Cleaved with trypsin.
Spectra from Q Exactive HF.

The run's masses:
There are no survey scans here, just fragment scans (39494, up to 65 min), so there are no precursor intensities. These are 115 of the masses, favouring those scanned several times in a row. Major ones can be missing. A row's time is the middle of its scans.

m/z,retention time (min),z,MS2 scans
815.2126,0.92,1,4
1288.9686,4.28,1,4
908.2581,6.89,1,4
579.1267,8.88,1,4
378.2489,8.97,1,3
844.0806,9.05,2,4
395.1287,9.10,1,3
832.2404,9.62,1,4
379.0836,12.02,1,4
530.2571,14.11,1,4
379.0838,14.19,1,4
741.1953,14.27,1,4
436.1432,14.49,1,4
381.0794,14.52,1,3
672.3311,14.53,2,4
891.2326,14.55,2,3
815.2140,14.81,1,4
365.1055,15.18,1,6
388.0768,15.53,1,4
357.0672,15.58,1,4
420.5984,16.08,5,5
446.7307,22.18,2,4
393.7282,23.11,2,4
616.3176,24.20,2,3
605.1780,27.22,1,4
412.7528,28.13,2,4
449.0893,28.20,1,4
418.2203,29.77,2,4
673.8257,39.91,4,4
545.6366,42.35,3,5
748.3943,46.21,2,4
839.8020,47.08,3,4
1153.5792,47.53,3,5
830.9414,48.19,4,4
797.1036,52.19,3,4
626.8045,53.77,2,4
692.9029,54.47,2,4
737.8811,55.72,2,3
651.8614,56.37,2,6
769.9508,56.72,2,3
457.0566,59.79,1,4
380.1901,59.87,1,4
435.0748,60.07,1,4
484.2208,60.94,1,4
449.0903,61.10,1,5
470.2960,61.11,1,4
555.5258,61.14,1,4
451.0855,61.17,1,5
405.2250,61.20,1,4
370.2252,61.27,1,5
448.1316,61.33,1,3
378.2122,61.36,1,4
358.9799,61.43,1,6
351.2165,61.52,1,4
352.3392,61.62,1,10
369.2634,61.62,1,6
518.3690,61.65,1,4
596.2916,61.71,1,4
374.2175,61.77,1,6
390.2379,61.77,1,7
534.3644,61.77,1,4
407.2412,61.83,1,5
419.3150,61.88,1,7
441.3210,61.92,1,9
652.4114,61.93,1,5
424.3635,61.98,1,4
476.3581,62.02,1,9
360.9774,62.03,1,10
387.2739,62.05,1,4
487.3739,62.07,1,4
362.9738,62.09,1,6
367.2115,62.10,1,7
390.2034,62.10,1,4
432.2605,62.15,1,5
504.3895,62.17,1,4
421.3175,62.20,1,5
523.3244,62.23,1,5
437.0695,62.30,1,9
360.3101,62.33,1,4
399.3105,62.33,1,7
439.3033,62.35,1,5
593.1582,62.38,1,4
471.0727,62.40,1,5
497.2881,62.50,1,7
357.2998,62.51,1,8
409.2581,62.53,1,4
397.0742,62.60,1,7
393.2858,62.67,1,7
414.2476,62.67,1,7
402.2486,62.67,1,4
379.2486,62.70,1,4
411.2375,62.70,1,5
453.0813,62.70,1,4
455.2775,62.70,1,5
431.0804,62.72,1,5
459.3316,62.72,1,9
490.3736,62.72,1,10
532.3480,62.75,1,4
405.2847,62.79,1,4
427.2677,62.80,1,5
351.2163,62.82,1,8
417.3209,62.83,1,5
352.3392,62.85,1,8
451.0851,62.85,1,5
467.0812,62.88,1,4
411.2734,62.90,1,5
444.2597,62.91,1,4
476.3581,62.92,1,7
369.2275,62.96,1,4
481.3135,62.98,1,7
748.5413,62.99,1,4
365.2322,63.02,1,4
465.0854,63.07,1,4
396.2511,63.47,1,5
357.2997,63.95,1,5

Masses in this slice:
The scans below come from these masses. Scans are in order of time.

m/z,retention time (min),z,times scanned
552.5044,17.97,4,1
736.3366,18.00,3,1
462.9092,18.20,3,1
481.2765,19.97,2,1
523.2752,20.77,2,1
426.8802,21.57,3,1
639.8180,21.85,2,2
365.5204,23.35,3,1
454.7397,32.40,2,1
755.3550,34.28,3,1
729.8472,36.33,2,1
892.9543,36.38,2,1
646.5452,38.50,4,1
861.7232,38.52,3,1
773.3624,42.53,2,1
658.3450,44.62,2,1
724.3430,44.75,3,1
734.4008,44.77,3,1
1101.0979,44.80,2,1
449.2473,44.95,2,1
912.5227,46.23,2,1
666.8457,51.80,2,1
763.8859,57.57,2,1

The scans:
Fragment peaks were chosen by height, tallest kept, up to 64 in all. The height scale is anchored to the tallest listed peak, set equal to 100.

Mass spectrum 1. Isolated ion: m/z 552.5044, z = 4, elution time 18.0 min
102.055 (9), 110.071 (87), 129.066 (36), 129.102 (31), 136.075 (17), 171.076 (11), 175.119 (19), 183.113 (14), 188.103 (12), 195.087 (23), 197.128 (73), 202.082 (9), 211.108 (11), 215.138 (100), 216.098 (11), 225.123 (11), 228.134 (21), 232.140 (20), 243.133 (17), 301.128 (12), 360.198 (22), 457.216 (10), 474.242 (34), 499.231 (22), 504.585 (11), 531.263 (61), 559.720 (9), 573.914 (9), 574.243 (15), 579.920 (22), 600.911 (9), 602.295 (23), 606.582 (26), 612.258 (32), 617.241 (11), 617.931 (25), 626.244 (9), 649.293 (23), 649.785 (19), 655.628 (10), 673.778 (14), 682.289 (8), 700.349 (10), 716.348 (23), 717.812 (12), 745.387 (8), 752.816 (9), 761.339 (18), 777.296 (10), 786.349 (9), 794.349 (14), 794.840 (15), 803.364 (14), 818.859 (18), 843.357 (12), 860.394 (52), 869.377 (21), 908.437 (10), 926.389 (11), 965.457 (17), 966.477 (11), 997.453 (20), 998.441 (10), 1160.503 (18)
Peptide call: EILNTDSHHYHGSNAGNQGR, high, 99%
Assignments: 102.055 (a1) | 110.071 (immonium H) | 129.066 (int AG) | 136.075 (immonium Y) | 175.119 (y1) | 188.103 (int NT-CO) | 195.087 (int HG) | 202.082 (int SN) | 215.138 (a2) | 216.098 (int NT) | 225.123 (b2-H2O) | 228.134 (int LN) | 232.140 (y2) | 243.133 (b2) | 301.128 (int HY) | 360.198 (y3) | 457.216 (y4-NH3) | 474.242 (y4) | 499.231 (y10^2) | 531.263 (y5) | 579.920 (y16^3) | 602.295 (y6) | 617.931 (y17^3) | 649.293 (y12^2) | 655.628 (y18^3) | 716.348 (y7) | 717.812 (y13^2) | 752.816 (y14-NH3^2) | 761.339 (y14^2) | 786.349 (y8-NH3) | 794.349 (b14-H2O^2) | 794.840 (b14-NH3^2) | 803.364 (y8) | 818.859 (y15^2) | 843.357 (y9-NH3) | 860.394 (y9) | 869.377 (y16^2) | 926.389 (y17^2) | 997.453 (y10) | 1160.503 (y11)

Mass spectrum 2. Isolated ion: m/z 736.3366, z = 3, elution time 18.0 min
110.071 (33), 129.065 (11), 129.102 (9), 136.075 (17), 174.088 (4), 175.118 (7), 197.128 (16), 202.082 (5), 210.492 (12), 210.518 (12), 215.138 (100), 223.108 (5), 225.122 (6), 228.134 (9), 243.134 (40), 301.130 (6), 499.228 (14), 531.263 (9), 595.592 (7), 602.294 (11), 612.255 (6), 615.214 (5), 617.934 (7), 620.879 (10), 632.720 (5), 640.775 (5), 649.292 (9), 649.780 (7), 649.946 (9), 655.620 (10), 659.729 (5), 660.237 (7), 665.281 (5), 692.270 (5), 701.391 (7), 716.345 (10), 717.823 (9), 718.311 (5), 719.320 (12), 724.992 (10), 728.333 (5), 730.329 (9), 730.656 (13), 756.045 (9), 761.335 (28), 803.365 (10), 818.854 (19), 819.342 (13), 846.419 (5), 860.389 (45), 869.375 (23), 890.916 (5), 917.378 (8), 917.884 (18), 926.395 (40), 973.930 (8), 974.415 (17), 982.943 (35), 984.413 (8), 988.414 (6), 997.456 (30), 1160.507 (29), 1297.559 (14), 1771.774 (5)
The same neutral mass as scan 1, at another charge and at about the same time. The peaks in common include scan 1's y11, y12^2, y13^2, y14^2, y15^2, y16^2, y17^2 and y17^3.
Peptide call: EILNTDSHHYHGSNAGNQGR, high, 99%
Assignments: 110.071 (immonium H) | 129.065 (int AG) | 136.075 (immonium Y) | 174.088 (int SN-CO) | 175.118 (y1) | 202.082 (int SN) | 215.138 (a2) | 225.122 (b2-H2O) | 228.134 (int LN) | 243.134 (b2) | 301.130 (int HY) | 499.228 (y10^2) | 531.263 (y5) | 602.294 (y6) | 617.934 (y17^3) | 640.775 (y12-NH3^2) | 649.292 (y12^2) | 716.345 (y7) | 717.823 (y13^2) | 730.329 (prec-H2O^3) | 730.656 (prec-NH3^3) | 761.335 (y14^2) | 803.365 (y8) | 818.854 (y15^2) | 860.389 (y9) | 869.375 (y16^2) | 917.378 (y17-H2O^2) | 917.884 (y17-NH3^2) | 926.395 (y17^2) | 973.930 (y18-H2O^2) | 974.415 (y18-NH3^2) | 982.943 (y18^2) | 997.456 (y10) | 1160.507 (y11) | 1297.559 (y12)

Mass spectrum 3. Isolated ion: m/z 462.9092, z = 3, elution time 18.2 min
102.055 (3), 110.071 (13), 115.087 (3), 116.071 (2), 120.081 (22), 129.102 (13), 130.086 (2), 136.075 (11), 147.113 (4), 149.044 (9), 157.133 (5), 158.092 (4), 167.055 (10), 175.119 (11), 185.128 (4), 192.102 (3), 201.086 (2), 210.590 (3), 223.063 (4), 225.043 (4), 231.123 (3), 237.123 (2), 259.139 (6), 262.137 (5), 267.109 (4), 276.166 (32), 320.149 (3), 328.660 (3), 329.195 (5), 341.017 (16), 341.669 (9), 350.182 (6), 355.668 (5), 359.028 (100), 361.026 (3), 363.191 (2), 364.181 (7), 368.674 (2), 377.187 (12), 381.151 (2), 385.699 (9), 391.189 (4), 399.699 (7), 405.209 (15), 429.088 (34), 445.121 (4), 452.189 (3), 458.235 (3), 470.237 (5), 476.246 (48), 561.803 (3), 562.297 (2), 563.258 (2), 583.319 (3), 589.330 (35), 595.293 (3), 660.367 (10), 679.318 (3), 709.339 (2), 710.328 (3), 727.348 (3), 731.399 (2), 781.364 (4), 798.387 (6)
Peptide call: FKHENAALAETR, high, 98%
Assignments: 102.055 (immonium E) | 110.071 (immonium H) | 120.081 (immonium F) | 157.133 (int AL-CO) | 158.092 (y1-NH3) | 175.119 (y1) | 185.128 (int AL) | 201.086 (int AE) | 259.139 (b2-NH3) | 267.109 (int HE) | 276.166 (b2) | 320.149 (b5-NH3^2) | 328.660 (b5^2) | 355.668 (b6-NH3^2) | 364.181 (b6^2) | 381.151 (int HEN) | 391.189 (b7-NH3^2) | 399.699 (b7^2) | 405.209 (y3) | 452.189 (int HENA) | 458.235 (y4-H2O) | 476.246 (y4) | 589.330 (y5) | 660.367 (y6) | 709.339 (b6-H2O) | 710.328 (b6-NH3) | 727.348 (b6) | 731.399 (y7) | 781.364 (b7-NH3) | 798.387 (b7)

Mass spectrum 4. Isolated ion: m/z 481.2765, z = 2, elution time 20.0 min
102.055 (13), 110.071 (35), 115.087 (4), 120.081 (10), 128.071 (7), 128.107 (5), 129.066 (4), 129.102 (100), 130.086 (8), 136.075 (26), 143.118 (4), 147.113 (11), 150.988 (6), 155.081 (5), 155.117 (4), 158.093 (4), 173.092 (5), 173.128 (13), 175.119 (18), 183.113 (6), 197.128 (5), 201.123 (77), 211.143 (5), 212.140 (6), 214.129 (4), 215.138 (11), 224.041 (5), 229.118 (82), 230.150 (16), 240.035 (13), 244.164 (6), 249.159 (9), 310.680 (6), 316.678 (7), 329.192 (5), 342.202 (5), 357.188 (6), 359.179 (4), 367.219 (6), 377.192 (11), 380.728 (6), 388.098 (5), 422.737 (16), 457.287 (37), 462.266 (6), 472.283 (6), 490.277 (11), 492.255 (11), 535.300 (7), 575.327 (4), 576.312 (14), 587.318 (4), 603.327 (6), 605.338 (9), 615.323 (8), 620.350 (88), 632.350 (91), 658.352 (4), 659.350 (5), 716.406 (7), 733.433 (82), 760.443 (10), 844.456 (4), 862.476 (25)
Peptide call: VEIYGRPK, high, 99%
Assignments: 102.055 (immonium E) | 129.102 (y1-H2O) | 130.086 (y1-NH3) | 136.075 (immonium Y) | 147.113 (y1) | 201.123 (a2) | 214.129 (int GR) | 229.118 (b2) | 244.164 (y2) | 310.680 (y5^2) | 342.202 (b3) | 367.219 (y6^2) | 377.192 (int YGR) | 422.737 (y7-H2O^2) | 457.287 (y4) | 490.277 (int IYGR) | 603.327 (y5-NH3) | 620.350 (y5) | 716.406 (y6-NH3) | 733.433 (y6) | 862.476 (y7)

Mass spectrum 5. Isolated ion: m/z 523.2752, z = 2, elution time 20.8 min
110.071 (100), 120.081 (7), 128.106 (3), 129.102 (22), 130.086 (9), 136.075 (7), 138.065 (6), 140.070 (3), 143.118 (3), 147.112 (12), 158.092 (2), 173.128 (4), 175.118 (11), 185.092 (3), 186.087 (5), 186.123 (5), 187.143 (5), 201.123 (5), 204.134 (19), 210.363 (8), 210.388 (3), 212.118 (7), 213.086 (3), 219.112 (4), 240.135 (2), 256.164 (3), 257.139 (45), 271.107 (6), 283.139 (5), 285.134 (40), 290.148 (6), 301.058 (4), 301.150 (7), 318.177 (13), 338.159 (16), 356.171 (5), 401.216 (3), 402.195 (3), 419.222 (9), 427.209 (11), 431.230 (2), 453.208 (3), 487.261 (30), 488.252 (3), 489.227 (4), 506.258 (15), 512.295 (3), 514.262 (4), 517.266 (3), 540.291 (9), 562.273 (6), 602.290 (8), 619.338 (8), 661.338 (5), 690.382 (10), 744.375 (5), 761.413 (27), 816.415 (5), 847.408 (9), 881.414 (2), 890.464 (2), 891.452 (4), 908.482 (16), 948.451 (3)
Peptide call: HFAALSTNGK, high, 99%
Assignments: 110.071 (immonium H) | 120.081 (immonium F) | 129.102 (y1-H2O) | 130.086 (y1-NH3) | 147.112 (y1) | 173.128 (int LS-CO) | 186.123 (y2-H2O) | 201.123 (int LS) | 204.134 (y2) | 219.112 (int FA) | 256.164 (int AAL) | 257.139 (a2) | 285.134 (b2) | 290.148 (int FAA) | 301.150 (y3-NH3) | 318.177 (y3) | 338.159 (b3-H2O) | 356.171 (b3) | 401.216 (y4-H2O) | 402.195 (y4-NH3) | 419.222 (y4) | 427.209 (b4) | 489.227 (y5-NH3) | 506.258 (y5) | 512.295 (a5) | 540.291 (b5) | 619.338 (y6) | 690.382 (y7) | 761.413 (y8) | 890.464 (y9-H2O) | 891.452 (y9-NH3) | 908.482 (y9)

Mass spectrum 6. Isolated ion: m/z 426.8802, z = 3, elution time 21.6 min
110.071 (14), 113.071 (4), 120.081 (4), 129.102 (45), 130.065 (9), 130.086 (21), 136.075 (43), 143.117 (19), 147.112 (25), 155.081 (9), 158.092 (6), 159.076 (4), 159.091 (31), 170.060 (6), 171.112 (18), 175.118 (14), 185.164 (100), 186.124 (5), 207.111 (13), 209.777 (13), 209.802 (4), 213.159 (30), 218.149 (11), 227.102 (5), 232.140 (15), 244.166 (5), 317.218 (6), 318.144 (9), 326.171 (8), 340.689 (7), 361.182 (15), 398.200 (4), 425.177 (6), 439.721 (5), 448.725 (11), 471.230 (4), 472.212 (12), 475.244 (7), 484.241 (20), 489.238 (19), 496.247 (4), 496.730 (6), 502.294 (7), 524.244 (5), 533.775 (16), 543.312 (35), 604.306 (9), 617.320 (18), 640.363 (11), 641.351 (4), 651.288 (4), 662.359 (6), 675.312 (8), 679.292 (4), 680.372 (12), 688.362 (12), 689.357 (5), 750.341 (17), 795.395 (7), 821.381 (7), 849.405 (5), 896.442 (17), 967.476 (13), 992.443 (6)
Peptide call: TGKPGYWQEGR, high, 99%
Assignments: 136.075 (immonium Y) | 158.092 (y1-NH3) | 159.076 (b2) | 159.091 (immonium W) | 175.118 (y1) | 232.140 (y2) | 318.144 (int PGY) | 361.182 (y3) | 471.230 (y4-H2O) | 472.212 (y4-NH3) | 489.238 (y4) | 496.730 (y8^2) | 524.244 (b9^2) | 604.306 (b6) | 675.312 (y5) | 992.443 (y8)

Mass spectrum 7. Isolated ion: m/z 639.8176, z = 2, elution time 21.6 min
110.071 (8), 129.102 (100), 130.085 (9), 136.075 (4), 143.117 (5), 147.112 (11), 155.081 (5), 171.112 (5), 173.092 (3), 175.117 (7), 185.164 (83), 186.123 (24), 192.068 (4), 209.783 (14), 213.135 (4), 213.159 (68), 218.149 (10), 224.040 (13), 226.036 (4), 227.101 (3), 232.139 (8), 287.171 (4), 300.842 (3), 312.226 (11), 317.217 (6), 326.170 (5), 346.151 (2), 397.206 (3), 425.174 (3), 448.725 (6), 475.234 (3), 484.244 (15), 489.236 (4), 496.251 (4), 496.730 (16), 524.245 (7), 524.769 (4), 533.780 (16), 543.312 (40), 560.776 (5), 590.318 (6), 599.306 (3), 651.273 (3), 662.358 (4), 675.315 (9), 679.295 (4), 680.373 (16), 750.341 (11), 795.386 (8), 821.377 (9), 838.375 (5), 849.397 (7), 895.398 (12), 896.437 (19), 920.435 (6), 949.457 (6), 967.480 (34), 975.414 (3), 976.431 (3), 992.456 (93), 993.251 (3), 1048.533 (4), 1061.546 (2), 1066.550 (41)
Same neutral mass as scan 6, in a different charge state and at about the same time. Recurring here: scan 6's b9^2, y1, y2, y4, y5, y8 and y8^2.
Peptide call: TGKPGYWQEGR, high, 99%
Assignments: 136.075 (immonium Y) | 175.117 (y1) | 232.139 (y2) | 287.171 (b3) | 489.236 (y4) | 496.730 (y8^2) | 524.245 (b9^2) | 560.776 (y9^2) | 675.315 (y5) | 838.375 (y6) | 895.398 (y7) | 975.414 (y8-NH3) | 992.456 (y8)

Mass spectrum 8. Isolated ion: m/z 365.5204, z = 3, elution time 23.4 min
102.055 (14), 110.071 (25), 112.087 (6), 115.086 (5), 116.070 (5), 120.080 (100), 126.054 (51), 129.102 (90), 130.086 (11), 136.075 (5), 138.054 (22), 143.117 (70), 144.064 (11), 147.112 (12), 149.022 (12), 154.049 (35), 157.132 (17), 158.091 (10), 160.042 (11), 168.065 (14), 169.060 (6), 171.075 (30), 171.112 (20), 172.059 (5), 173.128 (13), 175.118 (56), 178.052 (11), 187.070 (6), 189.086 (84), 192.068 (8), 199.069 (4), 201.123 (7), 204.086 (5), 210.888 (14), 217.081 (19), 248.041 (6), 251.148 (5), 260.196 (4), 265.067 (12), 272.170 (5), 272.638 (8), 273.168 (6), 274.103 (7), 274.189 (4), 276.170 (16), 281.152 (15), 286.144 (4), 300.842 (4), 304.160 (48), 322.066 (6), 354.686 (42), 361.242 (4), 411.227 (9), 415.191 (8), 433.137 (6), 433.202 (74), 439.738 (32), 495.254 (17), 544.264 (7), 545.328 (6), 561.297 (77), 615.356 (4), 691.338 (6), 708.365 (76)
Peptide call: SEGLFKEER, high, 99%
Assignments: 102.055 (immonium E) | 112.087 (immonium R-NH3) | 120.080 (immonium F) | 143.117 (int GL-CO) | 158.091 (y1-NH3) | 169.060 (int EG-H2O) | 171.112 (int GL) | 175.118 (y1) | 187.070 (int EG) | 189.086 (a2) | 199.069 (b2-H2O) | 217.081 (b2) | 272.638 (y4-NH3^2) | 274.103 (b3) | 276.170 (int FK) | 281.152 (y4^2) | 304.160 (y2) | 354.686 (y5^2) | 411.227 (y6^2) | 415.191 (y3-H2O) | 433.202 (y3) | 439.738 (y7^2) | 495.254 (y8-H2O^2) | 561.297 (y4) | 691.338 (y5-NH3) | 708.365 (y5)

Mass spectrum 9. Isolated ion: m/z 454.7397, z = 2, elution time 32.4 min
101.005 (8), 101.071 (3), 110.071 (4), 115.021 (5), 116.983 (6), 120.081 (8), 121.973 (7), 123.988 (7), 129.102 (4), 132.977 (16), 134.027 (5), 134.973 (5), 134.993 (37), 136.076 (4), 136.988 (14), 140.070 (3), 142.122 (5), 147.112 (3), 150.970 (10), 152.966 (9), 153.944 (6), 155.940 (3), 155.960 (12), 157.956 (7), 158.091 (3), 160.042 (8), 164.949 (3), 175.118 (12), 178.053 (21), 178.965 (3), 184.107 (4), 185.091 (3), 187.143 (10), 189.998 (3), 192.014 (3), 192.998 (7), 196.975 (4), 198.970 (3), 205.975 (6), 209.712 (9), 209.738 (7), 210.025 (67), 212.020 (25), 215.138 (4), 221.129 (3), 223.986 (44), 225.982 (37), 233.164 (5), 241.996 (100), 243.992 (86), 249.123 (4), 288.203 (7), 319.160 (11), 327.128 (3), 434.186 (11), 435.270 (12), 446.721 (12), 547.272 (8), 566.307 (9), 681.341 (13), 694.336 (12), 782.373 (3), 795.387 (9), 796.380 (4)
Peptide call: ITFIDGDK, fairly high, 90%
Assignments: 120.081 (immonium F) | 129.102 (y1-H2O) | 147.112 (y1) | 187.143 (a2) | 215.138 (b2) | 319.160 (y3) | 434.186 (y4) | 547.272 (y5) | 694.336 (y6) | 795.387 (y7)

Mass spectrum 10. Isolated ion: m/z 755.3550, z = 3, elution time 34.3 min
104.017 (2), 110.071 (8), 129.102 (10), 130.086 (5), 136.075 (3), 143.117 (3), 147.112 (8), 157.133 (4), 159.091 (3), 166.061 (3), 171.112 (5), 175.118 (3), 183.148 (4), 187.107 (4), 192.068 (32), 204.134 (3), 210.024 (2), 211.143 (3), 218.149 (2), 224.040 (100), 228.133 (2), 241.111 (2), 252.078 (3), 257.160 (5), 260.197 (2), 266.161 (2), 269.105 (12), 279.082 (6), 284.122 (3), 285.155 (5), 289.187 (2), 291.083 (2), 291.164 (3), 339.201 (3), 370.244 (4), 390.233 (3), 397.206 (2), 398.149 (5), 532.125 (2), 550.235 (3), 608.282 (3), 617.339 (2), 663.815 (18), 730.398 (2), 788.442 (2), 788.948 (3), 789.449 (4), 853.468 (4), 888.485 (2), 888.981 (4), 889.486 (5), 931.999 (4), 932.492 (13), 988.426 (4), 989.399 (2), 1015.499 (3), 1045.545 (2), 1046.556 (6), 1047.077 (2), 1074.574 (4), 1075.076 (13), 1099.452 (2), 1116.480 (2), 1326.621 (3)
Peptide call: MHEGQASEADIQNHVNGWIK, fairly high, 90%
Assignments: 110.071 (immonium H) | 129.102 (y1-H2O) | 130.086 (y1-NH3) | 147.112 (y1) | 159.091 (immonium W) | 241.111 (a2) | 260.197 (y2) | 269.105 (b2) | 398.149 (b3) | 617.339 (y5) | 853.468 (y7)

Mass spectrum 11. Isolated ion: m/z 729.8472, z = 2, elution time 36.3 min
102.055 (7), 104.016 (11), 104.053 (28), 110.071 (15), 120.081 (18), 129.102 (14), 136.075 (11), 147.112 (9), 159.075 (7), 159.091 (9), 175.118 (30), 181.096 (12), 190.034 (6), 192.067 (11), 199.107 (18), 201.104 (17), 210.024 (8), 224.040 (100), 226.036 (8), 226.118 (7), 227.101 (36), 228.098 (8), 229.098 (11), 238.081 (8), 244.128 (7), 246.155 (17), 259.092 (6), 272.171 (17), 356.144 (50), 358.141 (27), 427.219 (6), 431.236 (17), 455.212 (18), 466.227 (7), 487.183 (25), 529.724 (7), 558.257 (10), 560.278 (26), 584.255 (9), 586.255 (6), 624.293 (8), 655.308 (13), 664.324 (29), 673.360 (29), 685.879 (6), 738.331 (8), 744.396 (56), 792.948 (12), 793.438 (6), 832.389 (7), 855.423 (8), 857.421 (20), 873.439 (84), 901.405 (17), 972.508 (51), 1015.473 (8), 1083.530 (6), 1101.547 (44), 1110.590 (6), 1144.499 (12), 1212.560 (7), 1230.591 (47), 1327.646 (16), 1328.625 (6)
Peptide call: MPEEVEALEQQR, high, 99%
Assignments: 102.055 (immonium E) | 104.053 (immonium M) | 175.118 (y1) | 199.107 (int PE-CO) | 201.104 (a2) | 227.101 (int PE) | 229.098 (b2) | 259.092 (int EE) | 356.144 (int PEE) | 358.141 (b3) | 431.236 (y3) | 455.212 (int PEEV) | 487.183 (b4) | 558.257 (a5) | 560.278 (y4) | 584.255 (int PEEVE) | 586.255 (b5) | 664.324 (y11^2) | 673.360 (y5) | 744.396 (y6) | 855.423 (y7-H2O) | 873.439 (y7) | 972.508 (y8) | 1083.530 (y9-H2O) | 1101.547 (y9) | 1230.591 (y10) | 1327.646 (y11)

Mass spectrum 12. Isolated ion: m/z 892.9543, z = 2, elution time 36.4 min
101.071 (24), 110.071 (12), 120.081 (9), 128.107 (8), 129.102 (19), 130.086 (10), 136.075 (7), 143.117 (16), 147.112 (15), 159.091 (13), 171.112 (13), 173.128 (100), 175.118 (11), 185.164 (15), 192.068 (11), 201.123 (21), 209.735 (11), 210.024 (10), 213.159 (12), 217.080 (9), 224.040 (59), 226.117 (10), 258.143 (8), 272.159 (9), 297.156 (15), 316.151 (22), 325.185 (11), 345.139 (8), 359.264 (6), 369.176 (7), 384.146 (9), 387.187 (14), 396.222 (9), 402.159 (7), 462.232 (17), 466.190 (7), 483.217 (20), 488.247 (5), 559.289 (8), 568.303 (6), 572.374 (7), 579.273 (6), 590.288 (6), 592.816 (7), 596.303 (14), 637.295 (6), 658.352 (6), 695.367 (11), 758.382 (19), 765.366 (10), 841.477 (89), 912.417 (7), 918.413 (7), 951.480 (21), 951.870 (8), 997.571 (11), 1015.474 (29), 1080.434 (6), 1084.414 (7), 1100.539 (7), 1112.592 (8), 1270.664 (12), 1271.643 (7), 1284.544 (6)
Peptide call: GITDQGTDGVPGDNVLVK, high, 99%
Assignments: 101.071 (immonium Q) | 129.102 (y1-H2O) | 130.086 (y1-NH3) | 143.117 (a2) | 147.112 (y1) | 171.112 (b2) | 272.159 (b3) | 345.139 (int TDQ) | 359.264 (y3) | 369.176 (b4-H2O) | 387.187 (b4) | 402.159 (int TDQG) | 483.217 (int PGDNV) | 572.374 (y5) | 596.303 (int PGDNVL) | 841.477 (y8) | 997.571 (y10) | 1112.592 (y11) | 1270.664 (y13)

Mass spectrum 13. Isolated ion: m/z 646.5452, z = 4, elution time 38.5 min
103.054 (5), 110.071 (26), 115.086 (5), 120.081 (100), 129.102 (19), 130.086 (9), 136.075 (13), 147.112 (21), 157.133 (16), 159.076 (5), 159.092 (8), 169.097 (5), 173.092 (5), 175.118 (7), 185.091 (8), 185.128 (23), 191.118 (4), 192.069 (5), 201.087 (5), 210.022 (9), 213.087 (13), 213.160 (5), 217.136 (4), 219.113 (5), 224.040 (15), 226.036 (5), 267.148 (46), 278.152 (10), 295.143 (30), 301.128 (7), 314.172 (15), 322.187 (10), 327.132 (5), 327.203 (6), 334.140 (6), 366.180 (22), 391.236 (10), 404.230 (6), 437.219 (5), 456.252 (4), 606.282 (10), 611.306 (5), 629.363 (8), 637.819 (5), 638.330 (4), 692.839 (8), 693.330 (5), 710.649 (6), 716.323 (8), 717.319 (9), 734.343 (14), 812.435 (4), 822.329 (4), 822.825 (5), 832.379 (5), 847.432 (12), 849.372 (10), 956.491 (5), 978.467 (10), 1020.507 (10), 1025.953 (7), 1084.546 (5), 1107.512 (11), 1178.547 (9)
Peptide call: FFAAPDNGTYDYHQEDAHILMK, fairly high, 90%
Assignments: 110.071 (immonium H) | 120.081 (immonium F) | 129.102 (y1-H2O) | 130.086 (y1-NH3) | 136.075 (immonium Y) | 147.112 (y1) | 159.076 (int GT) | 169.097 (int AP) | 185.091 (int PD-CO) | 191.118 (int FA-CO) | 213.087 (int PD) | 219.113 (int FA) | 267.148 (a2) | 278.152 (y2) | 295.143 (b2) | 301.128 (int YH) | 322.187 (int AHI) | 327.132 (int PDN) | 366.180 (b3) | 391.236 (y3) | 437.219 (b4) | 611.306 (y10^2) | 692.839 (y11^2) | 716.323 (y18^3) | 956.491 (y8) | 1084.546 (y9)
Likely interfering peptide: IAEMIQSDWAK/2 at m/z 646.32, with 185.128 (b2) | 314.172 (b3) | 404.230 (y3) | 734.343 (y6) | 847.432 (y7) | 978.467 (y8) | 1107.512 (y9) | 1178.547 (y10)

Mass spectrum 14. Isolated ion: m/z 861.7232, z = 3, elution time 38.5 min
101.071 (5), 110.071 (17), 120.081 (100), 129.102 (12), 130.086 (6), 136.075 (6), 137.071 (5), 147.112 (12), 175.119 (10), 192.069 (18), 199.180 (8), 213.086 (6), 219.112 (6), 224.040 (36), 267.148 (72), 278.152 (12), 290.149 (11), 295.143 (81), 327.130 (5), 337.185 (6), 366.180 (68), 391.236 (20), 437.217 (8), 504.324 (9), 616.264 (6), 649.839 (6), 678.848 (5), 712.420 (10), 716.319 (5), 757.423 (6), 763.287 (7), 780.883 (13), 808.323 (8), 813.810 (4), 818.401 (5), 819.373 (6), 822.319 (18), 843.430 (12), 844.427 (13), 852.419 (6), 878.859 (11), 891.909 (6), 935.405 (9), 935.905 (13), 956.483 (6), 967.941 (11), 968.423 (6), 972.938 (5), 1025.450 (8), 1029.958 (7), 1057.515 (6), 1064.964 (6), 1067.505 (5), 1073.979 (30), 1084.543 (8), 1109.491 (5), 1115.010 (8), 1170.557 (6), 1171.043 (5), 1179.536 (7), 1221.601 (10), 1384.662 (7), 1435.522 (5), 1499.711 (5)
The same neutral mass as scan 13, at another charge and at about the same time. The peaks in common include that scan's b2, b3, b4, y1, y2, y3, y8 and y9.
Peptide call: FFAAPDNGTYDYHQEDAHILMK, high, 99%
Assignments: 101.071 (immonium Q) | 110.071 (immonium H) | 120.081 (immonium F) | 129.102 (y1-H2O) | 130.086 (y1-NH3) | 136.075 (immonium Y) | 147.112 (y1) | 213.086 (int PD) | 219.112 (int FA) | 267.148 (a2) | 278.152 (y2) | 290.149 (int FAA) | 295.143 (b2) | 327.130 (int PDN) | 366.180 (b3) | 391.236 (y3) | 437.217 (b4) | 504.324 (y4) | 712.420 (y6) | 878.859 (b15^2) | 956.483 (y8) | 967.941 (y16^2) | 1025.450 (y17^2) | 1064.964 (y18-H2O^2) | 1067.505 (y9-NH3) | 1073.979 (y18^2) | 1084.543 (y9) | 1109.491 (y19^2) | 1221.601 (y10) | 1384.662 (y11)

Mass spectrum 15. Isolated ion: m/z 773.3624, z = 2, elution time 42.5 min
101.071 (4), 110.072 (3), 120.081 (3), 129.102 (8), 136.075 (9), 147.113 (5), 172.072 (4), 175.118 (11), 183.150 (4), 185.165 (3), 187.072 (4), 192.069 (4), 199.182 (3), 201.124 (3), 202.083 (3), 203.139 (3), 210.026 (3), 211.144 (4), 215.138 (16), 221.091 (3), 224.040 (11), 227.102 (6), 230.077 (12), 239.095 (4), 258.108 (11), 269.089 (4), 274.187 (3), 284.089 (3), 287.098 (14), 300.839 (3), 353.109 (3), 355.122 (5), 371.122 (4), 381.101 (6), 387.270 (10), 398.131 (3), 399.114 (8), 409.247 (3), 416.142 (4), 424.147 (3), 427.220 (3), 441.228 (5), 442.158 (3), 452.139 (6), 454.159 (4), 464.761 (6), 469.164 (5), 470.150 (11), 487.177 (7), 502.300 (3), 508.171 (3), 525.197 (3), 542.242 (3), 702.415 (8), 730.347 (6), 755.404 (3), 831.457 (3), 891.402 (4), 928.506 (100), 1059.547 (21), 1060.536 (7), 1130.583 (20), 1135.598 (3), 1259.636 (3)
Peptide call: DNGEAMPESLDIVR, high, 99%
Assignments: 172.072 (int NG) | 175.118 (y1) | 187.072 (int GE) | 201.124 (int SL) | 202.083 (a2) | 227.102 (int PE) | 230.077 (b2) | 258.108 (int GEA) | 269.089 (b3-H2O) | 274.187 (y2) | 287.098 (b3) | 387.270 (y3) | 398.131 (b4-H2O) | 399.114 (b4-NH3) | 416.142 (b4) | 427.220 (int PESL) | 464.761 (y8^2) | 469.164 (b5-H2O) | 470.150 (b5-NH3) | 487.177 (b5) | 502.300 (y4) | 542.242 (int PESLD) | 702.415 (y6) | 831.457 (y7) | 928.506 (y8) | 1059.547 (y9) | 1130.583 (y10) | 1259.636 (y11)

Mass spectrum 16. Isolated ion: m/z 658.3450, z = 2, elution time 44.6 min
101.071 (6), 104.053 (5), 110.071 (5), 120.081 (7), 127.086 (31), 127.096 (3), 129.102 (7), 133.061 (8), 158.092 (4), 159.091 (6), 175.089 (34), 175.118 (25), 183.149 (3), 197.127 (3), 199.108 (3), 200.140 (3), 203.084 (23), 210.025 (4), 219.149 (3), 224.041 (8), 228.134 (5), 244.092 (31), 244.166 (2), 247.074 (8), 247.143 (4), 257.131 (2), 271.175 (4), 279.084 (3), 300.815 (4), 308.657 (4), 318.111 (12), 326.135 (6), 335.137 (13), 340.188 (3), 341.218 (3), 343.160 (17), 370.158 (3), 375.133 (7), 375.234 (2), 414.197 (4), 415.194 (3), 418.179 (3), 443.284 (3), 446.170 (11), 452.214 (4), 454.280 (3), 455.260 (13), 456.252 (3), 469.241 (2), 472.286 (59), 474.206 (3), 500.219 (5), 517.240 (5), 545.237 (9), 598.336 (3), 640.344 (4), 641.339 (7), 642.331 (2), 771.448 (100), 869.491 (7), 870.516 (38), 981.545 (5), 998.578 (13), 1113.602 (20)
Peptide call: AMDQVIWPTVR, high, 99%
Assignments: 101.071 (immonium Q) | 104.053 (immonium M) | 158.092 (y1-NH3) | 159.091 (immonium W) | 175.089 (a2) | 175.118 (y1) | 199.108 (int PT) | 200.140 (int QV-CO) | 203.084 (b2) | 228.134 (int QV) | 244.092 (int DQ) | 247.074 (int MD) | 318.111 (b3) | 341.218 (int QVI) | 343.160 (int DQV) | 375.133 (int MDQ) | 375.234 (y3) | 446.170 (b4) | 454.280 (y4-H2O) | 455.260 (y4-NH3) | 472.286 (y4) | 517.240 (a5) | 545.237 (b5) | 641.339 (y5-NH3) | 771.448 (y6) | 870.516 (y7) | 981.545 (y8-NH3) | 998.578 (y8) | 1113.602 (y9)

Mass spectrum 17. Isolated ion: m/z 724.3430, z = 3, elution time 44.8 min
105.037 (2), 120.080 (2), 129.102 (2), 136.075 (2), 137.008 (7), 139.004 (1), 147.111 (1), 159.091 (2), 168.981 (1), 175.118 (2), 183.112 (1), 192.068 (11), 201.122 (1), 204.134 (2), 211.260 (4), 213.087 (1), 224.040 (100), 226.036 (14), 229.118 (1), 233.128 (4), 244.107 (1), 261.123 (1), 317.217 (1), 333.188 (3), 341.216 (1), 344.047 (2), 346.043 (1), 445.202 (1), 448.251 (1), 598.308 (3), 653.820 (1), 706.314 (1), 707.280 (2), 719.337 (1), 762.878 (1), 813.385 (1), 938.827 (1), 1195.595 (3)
Peptide call: IDPYGWDEPGVEHEVMLGK, fairly high, 90%
Assignments: 129.102 (y1-H2O) | 136.075 (immonium Y) | 147.111 (y1) | 159.091 (immonium W) | 201.122 (a2) | 204.134 (y2) | 229.118 (b2) | 317.217 (y3) | 448.251 (y4) | 598.308 (y11^2) | 653.820 (y12-H2O^2) | 813.385 (y14^2) | 1195.595 (y11)

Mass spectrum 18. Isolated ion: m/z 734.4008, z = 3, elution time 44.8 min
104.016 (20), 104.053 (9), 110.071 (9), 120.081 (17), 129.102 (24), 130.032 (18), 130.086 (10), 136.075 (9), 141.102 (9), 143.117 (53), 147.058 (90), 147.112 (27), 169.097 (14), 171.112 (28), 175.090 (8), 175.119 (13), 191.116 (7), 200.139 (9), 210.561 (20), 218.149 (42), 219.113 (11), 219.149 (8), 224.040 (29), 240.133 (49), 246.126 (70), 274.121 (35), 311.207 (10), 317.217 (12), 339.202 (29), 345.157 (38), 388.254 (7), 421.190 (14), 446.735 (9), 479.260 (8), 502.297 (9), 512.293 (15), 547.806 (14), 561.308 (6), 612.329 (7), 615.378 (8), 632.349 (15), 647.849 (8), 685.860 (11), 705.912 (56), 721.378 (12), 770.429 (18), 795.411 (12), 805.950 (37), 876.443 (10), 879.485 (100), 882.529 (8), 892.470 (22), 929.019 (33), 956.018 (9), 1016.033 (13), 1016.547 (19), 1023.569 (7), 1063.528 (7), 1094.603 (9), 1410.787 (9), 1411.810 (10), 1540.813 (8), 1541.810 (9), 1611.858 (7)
Peptide call: AVC[+71.0371]VFAEPQFRPAVINAVAK, fairly high, 90%
Assignments: 120.081 (immonium F) | 129.102 (y1-H2O) | 130.086 (y1-NH3) | 141.102 (int PA-CO) | 143.117 (a2) | 147.112 (y1) | 169.097 (int PA) | 171.112 (b2) | 191.116 (int FA-CO) | 200.139 (y2-H2O) | 218.149 (y2) | 219.113 (int FA) | 246.126 (int VC[+71.0371]-CO) | 274.121 (int VC[+71.0371]) | 317.217 (y3) | 345.157 (b3) | 388.254 (y4) | 421.190 (int C[+71.0371]VF) | 502.297 (y5) | 615.378 (y6) | 705.912 (y13^2) | 770.429 (y14^2) | 805.950 (y15^2) | 879.485 (y16^2) | 882.529 (y9) | 929.019 (y17^2) | 1016.033 (y18^2)
Likely interfering peptide: LLHDPATQMEGNPYASWIR/3 at m/z 733.69, with 175.119 (y1) | 479.260 (b4) | 632.349 (y5) | 795.411 (y6) | 892.470 (y7) | 1063.528 (y9)

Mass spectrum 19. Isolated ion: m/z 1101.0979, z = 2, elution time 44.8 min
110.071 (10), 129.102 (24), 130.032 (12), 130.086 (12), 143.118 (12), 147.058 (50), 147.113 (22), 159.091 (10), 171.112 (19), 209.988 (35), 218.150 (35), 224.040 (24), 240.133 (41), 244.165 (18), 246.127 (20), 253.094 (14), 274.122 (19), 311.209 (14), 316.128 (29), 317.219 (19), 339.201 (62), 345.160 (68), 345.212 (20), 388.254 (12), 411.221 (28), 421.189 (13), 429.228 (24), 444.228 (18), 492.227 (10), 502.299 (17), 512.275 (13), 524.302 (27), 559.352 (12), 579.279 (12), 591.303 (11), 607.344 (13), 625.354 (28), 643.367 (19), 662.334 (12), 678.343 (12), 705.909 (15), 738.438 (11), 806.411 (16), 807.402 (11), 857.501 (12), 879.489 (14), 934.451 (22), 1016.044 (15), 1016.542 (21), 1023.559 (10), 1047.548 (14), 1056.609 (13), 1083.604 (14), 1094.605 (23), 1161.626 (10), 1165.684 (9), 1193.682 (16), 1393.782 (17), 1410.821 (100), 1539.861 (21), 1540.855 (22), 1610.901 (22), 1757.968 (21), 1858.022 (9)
Same neutral mass as scan 18, at another charge and at about the same time. Shared peaks include that scan's y1, y2, y3, y4, y5, y13^2, y16^2 and y18^2.
Peptide call: AVC[+71.0371]VFAEPQFRPAVINAVAK, fairly high, 90%
Assignments: 129.102 (y1-H2O) | 130.086 (y1-NH3) | 143.118 (a2) | 147.113 (y1) | 171.112 (b2) | 218.150 (y2) | 317.219 (y3) | 345.160 (b3) | 388.254 (y4) | 421.189 (int C[+71.0371]VF) | 444.228 (b4) | 492.227 (int C[+71.0371]VFA) | 502.299 (y5) | 662.334 (b6) | 705.909 (y13^2) | 879.489 (y16^2) | 1016.044 (y18^2) | 1016.542 (y18^2 isotope) | 1393.782 (y13-NH3) | 1410.821 (y13) | 1539.861 (y14) | 1540.855 (y14 isotope) | 1610.901 (y15) | 1757.968 (y16)

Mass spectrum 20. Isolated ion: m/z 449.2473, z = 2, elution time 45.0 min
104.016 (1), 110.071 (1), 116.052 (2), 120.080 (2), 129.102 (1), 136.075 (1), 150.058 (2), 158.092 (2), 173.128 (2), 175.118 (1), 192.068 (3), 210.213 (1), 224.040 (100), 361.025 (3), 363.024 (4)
Peptide call: HIALLEAM, low, 45%
Assignments: 110.071 (immonium H) | 150.058 (y1)

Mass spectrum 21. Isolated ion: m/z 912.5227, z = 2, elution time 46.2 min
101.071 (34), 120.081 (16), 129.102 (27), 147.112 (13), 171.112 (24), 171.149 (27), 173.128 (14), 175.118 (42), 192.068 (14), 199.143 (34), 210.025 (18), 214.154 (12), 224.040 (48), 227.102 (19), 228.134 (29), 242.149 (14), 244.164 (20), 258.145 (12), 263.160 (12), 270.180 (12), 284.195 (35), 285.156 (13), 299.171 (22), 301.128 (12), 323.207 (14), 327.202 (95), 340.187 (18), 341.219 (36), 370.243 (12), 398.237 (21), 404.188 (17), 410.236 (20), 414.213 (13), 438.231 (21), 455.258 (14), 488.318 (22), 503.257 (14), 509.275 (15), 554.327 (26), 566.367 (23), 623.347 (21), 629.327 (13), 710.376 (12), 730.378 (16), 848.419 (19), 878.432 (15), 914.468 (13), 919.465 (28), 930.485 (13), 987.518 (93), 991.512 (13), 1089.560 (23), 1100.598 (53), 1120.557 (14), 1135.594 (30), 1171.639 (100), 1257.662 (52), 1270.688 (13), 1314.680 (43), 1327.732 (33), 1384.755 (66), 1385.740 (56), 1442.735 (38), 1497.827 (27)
Peptide call: VVQLGGVALGTVQVVNDR, high, 99%
Assignments: 101.071 (immonium Q) | 171.149 (a2) | 175.118 (y1) | 199.143 (b2) | 228.134 (int LGG) | 242.149 (int ALG) | 258.145 (int GTV) | 284.195 (int VAL) | 285.156 (int GGVA) | 299.171 (int QLG) | 327.202 (b3) | 341.219 (int VQL) | 398.237 (int VQLG) | 404.188 (y3) | 503.257 (y4) | 554.327 (b6) | 730.378 (y6) | 930.485 (y8) | 987.518 (y9) | 1100.598 (y10) | 1171.639 (y11) | 1270.688 (y12) | 1327.732 (y13) | 1384.755 (y14) | 1497.827 (y15)

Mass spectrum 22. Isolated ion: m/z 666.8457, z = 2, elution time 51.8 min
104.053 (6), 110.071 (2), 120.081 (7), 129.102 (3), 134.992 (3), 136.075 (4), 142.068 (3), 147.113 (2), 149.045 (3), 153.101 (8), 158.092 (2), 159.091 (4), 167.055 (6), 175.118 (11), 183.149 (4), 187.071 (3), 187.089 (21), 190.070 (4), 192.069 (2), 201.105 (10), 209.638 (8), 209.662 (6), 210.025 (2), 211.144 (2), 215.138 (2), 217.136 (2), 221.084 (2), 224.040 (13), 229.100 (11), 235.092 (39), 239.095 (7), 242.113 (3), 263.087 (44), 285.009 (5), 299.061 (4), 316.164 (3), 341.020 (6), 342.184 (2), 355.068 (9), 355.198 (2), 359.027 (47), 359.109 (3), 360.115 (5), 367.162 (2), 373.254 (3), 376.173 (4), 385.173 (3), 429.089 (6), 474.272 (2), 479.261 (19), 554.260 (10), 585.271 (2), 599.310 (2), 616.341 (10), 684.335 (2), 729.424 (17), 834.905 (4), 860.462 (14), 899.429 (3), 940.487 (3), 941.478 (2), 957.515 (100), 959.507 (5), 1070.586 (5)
Peptide call: MMIPMINEVVR, high, 99%
Assignments: 104.053 (immonium M) | 158.092 (y1-NH3) | 175.118 (y1) | 183.149 (int IP-CO) | 201.105 (int PM-CO) | 211.144 (int IP) | 229.100 (int PM) | 235.092 (a2) | 263.087 (b2) | 342.184 (int MIP) | 373.254 (y3) | 376.173 (b3) | 479.261 (y8^2) | 585.271 (int PMINE) | 599.310 (y5-NH3) | 616.341 (y5) | 684.335 (int PMINEV) | 729.424 (y6) | 860.462 (y7) | 940.487 (y8-NH3) | 957.515 (y8)

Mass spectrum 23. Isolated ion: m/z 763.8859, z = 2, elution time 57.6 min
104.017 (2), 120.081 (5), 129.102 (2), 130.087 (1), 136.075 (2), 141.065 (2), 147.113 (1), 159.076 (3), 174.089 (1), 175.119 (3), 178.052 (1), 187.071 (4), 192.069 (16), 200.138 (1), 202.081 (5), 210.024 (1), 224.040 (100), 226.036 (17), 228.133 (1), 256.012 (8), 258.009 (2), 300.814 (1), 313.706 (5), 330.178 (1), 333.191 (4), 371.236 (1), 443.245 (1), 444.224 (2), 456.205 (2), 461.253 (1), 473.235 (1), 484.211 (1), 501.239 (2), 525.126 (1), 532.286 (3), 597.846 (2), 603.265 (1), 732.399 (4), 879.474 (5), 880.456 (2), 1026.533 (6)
Peptide call: GESNLFFSLAQWK, high, 99%
Assignments: 120.081 (immonium F) | 129.102 (y1-H2O) | 130.087 (y1-NH3) | 147.113 (y1) | 159.076 (a2) | 187.071 (b2) | 333.191 (y2) | 444.224 (y3-NH3) | 461.253 (y3) | 473.235 (a5) | 484.211 (b5-NH3) | 501.239 (b5) | 532.286 (y4) | 732.399 (y6) | 879.474 (y7) | 1026.533 (y8)

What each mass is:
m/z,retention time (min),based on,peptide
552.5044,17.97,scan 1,EILNTDSHHYHGSNAGNQGR
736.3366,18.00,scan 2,EILNTDSHHYHGSNAGNQGR
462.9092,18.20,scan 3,FKHENAALAETR
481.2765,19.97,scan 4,VEIYGRPK
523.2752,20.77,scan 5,HFAALSTNGK
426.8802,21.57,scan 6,TGKPGYWQEGR
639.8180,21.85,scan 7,TGKPGYWQEGR
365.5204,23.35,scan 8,SEGLFKEER
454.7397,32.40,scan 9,ITFIDGDK
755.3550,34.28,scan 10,MHEGQASEADIQNHVNGWIK
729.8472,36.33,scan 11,MPEEVEALEQQR
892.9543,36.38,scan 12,GITDQGTDGVPGDNVLVK
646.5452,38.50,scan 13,FFAAPDNGTYDYHQEDAHILMK
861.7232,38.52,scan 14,FFAAPDNGTYDYHQEDAHILMK
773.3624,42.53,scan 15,DNGEAMPESLDIVR
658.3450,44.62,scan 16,AMDQVIWPTVR
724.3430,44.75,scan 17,IDPYGWDEPGVEHEVMLGK
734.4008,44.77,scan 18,AVC[+71.0371]VFAEPQFRPAVINAVAK
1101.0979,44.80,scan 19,AVC[+71.0371]VFAEPQFRPAVINAVAK
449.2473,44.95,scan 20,HIALLEAM (only a guess)
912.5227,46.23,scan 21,VVQLGGVALGTVQVVNDR
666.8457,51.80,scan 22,MMIPMINEVVR
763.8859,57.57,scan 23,GESNLFFSLAQWK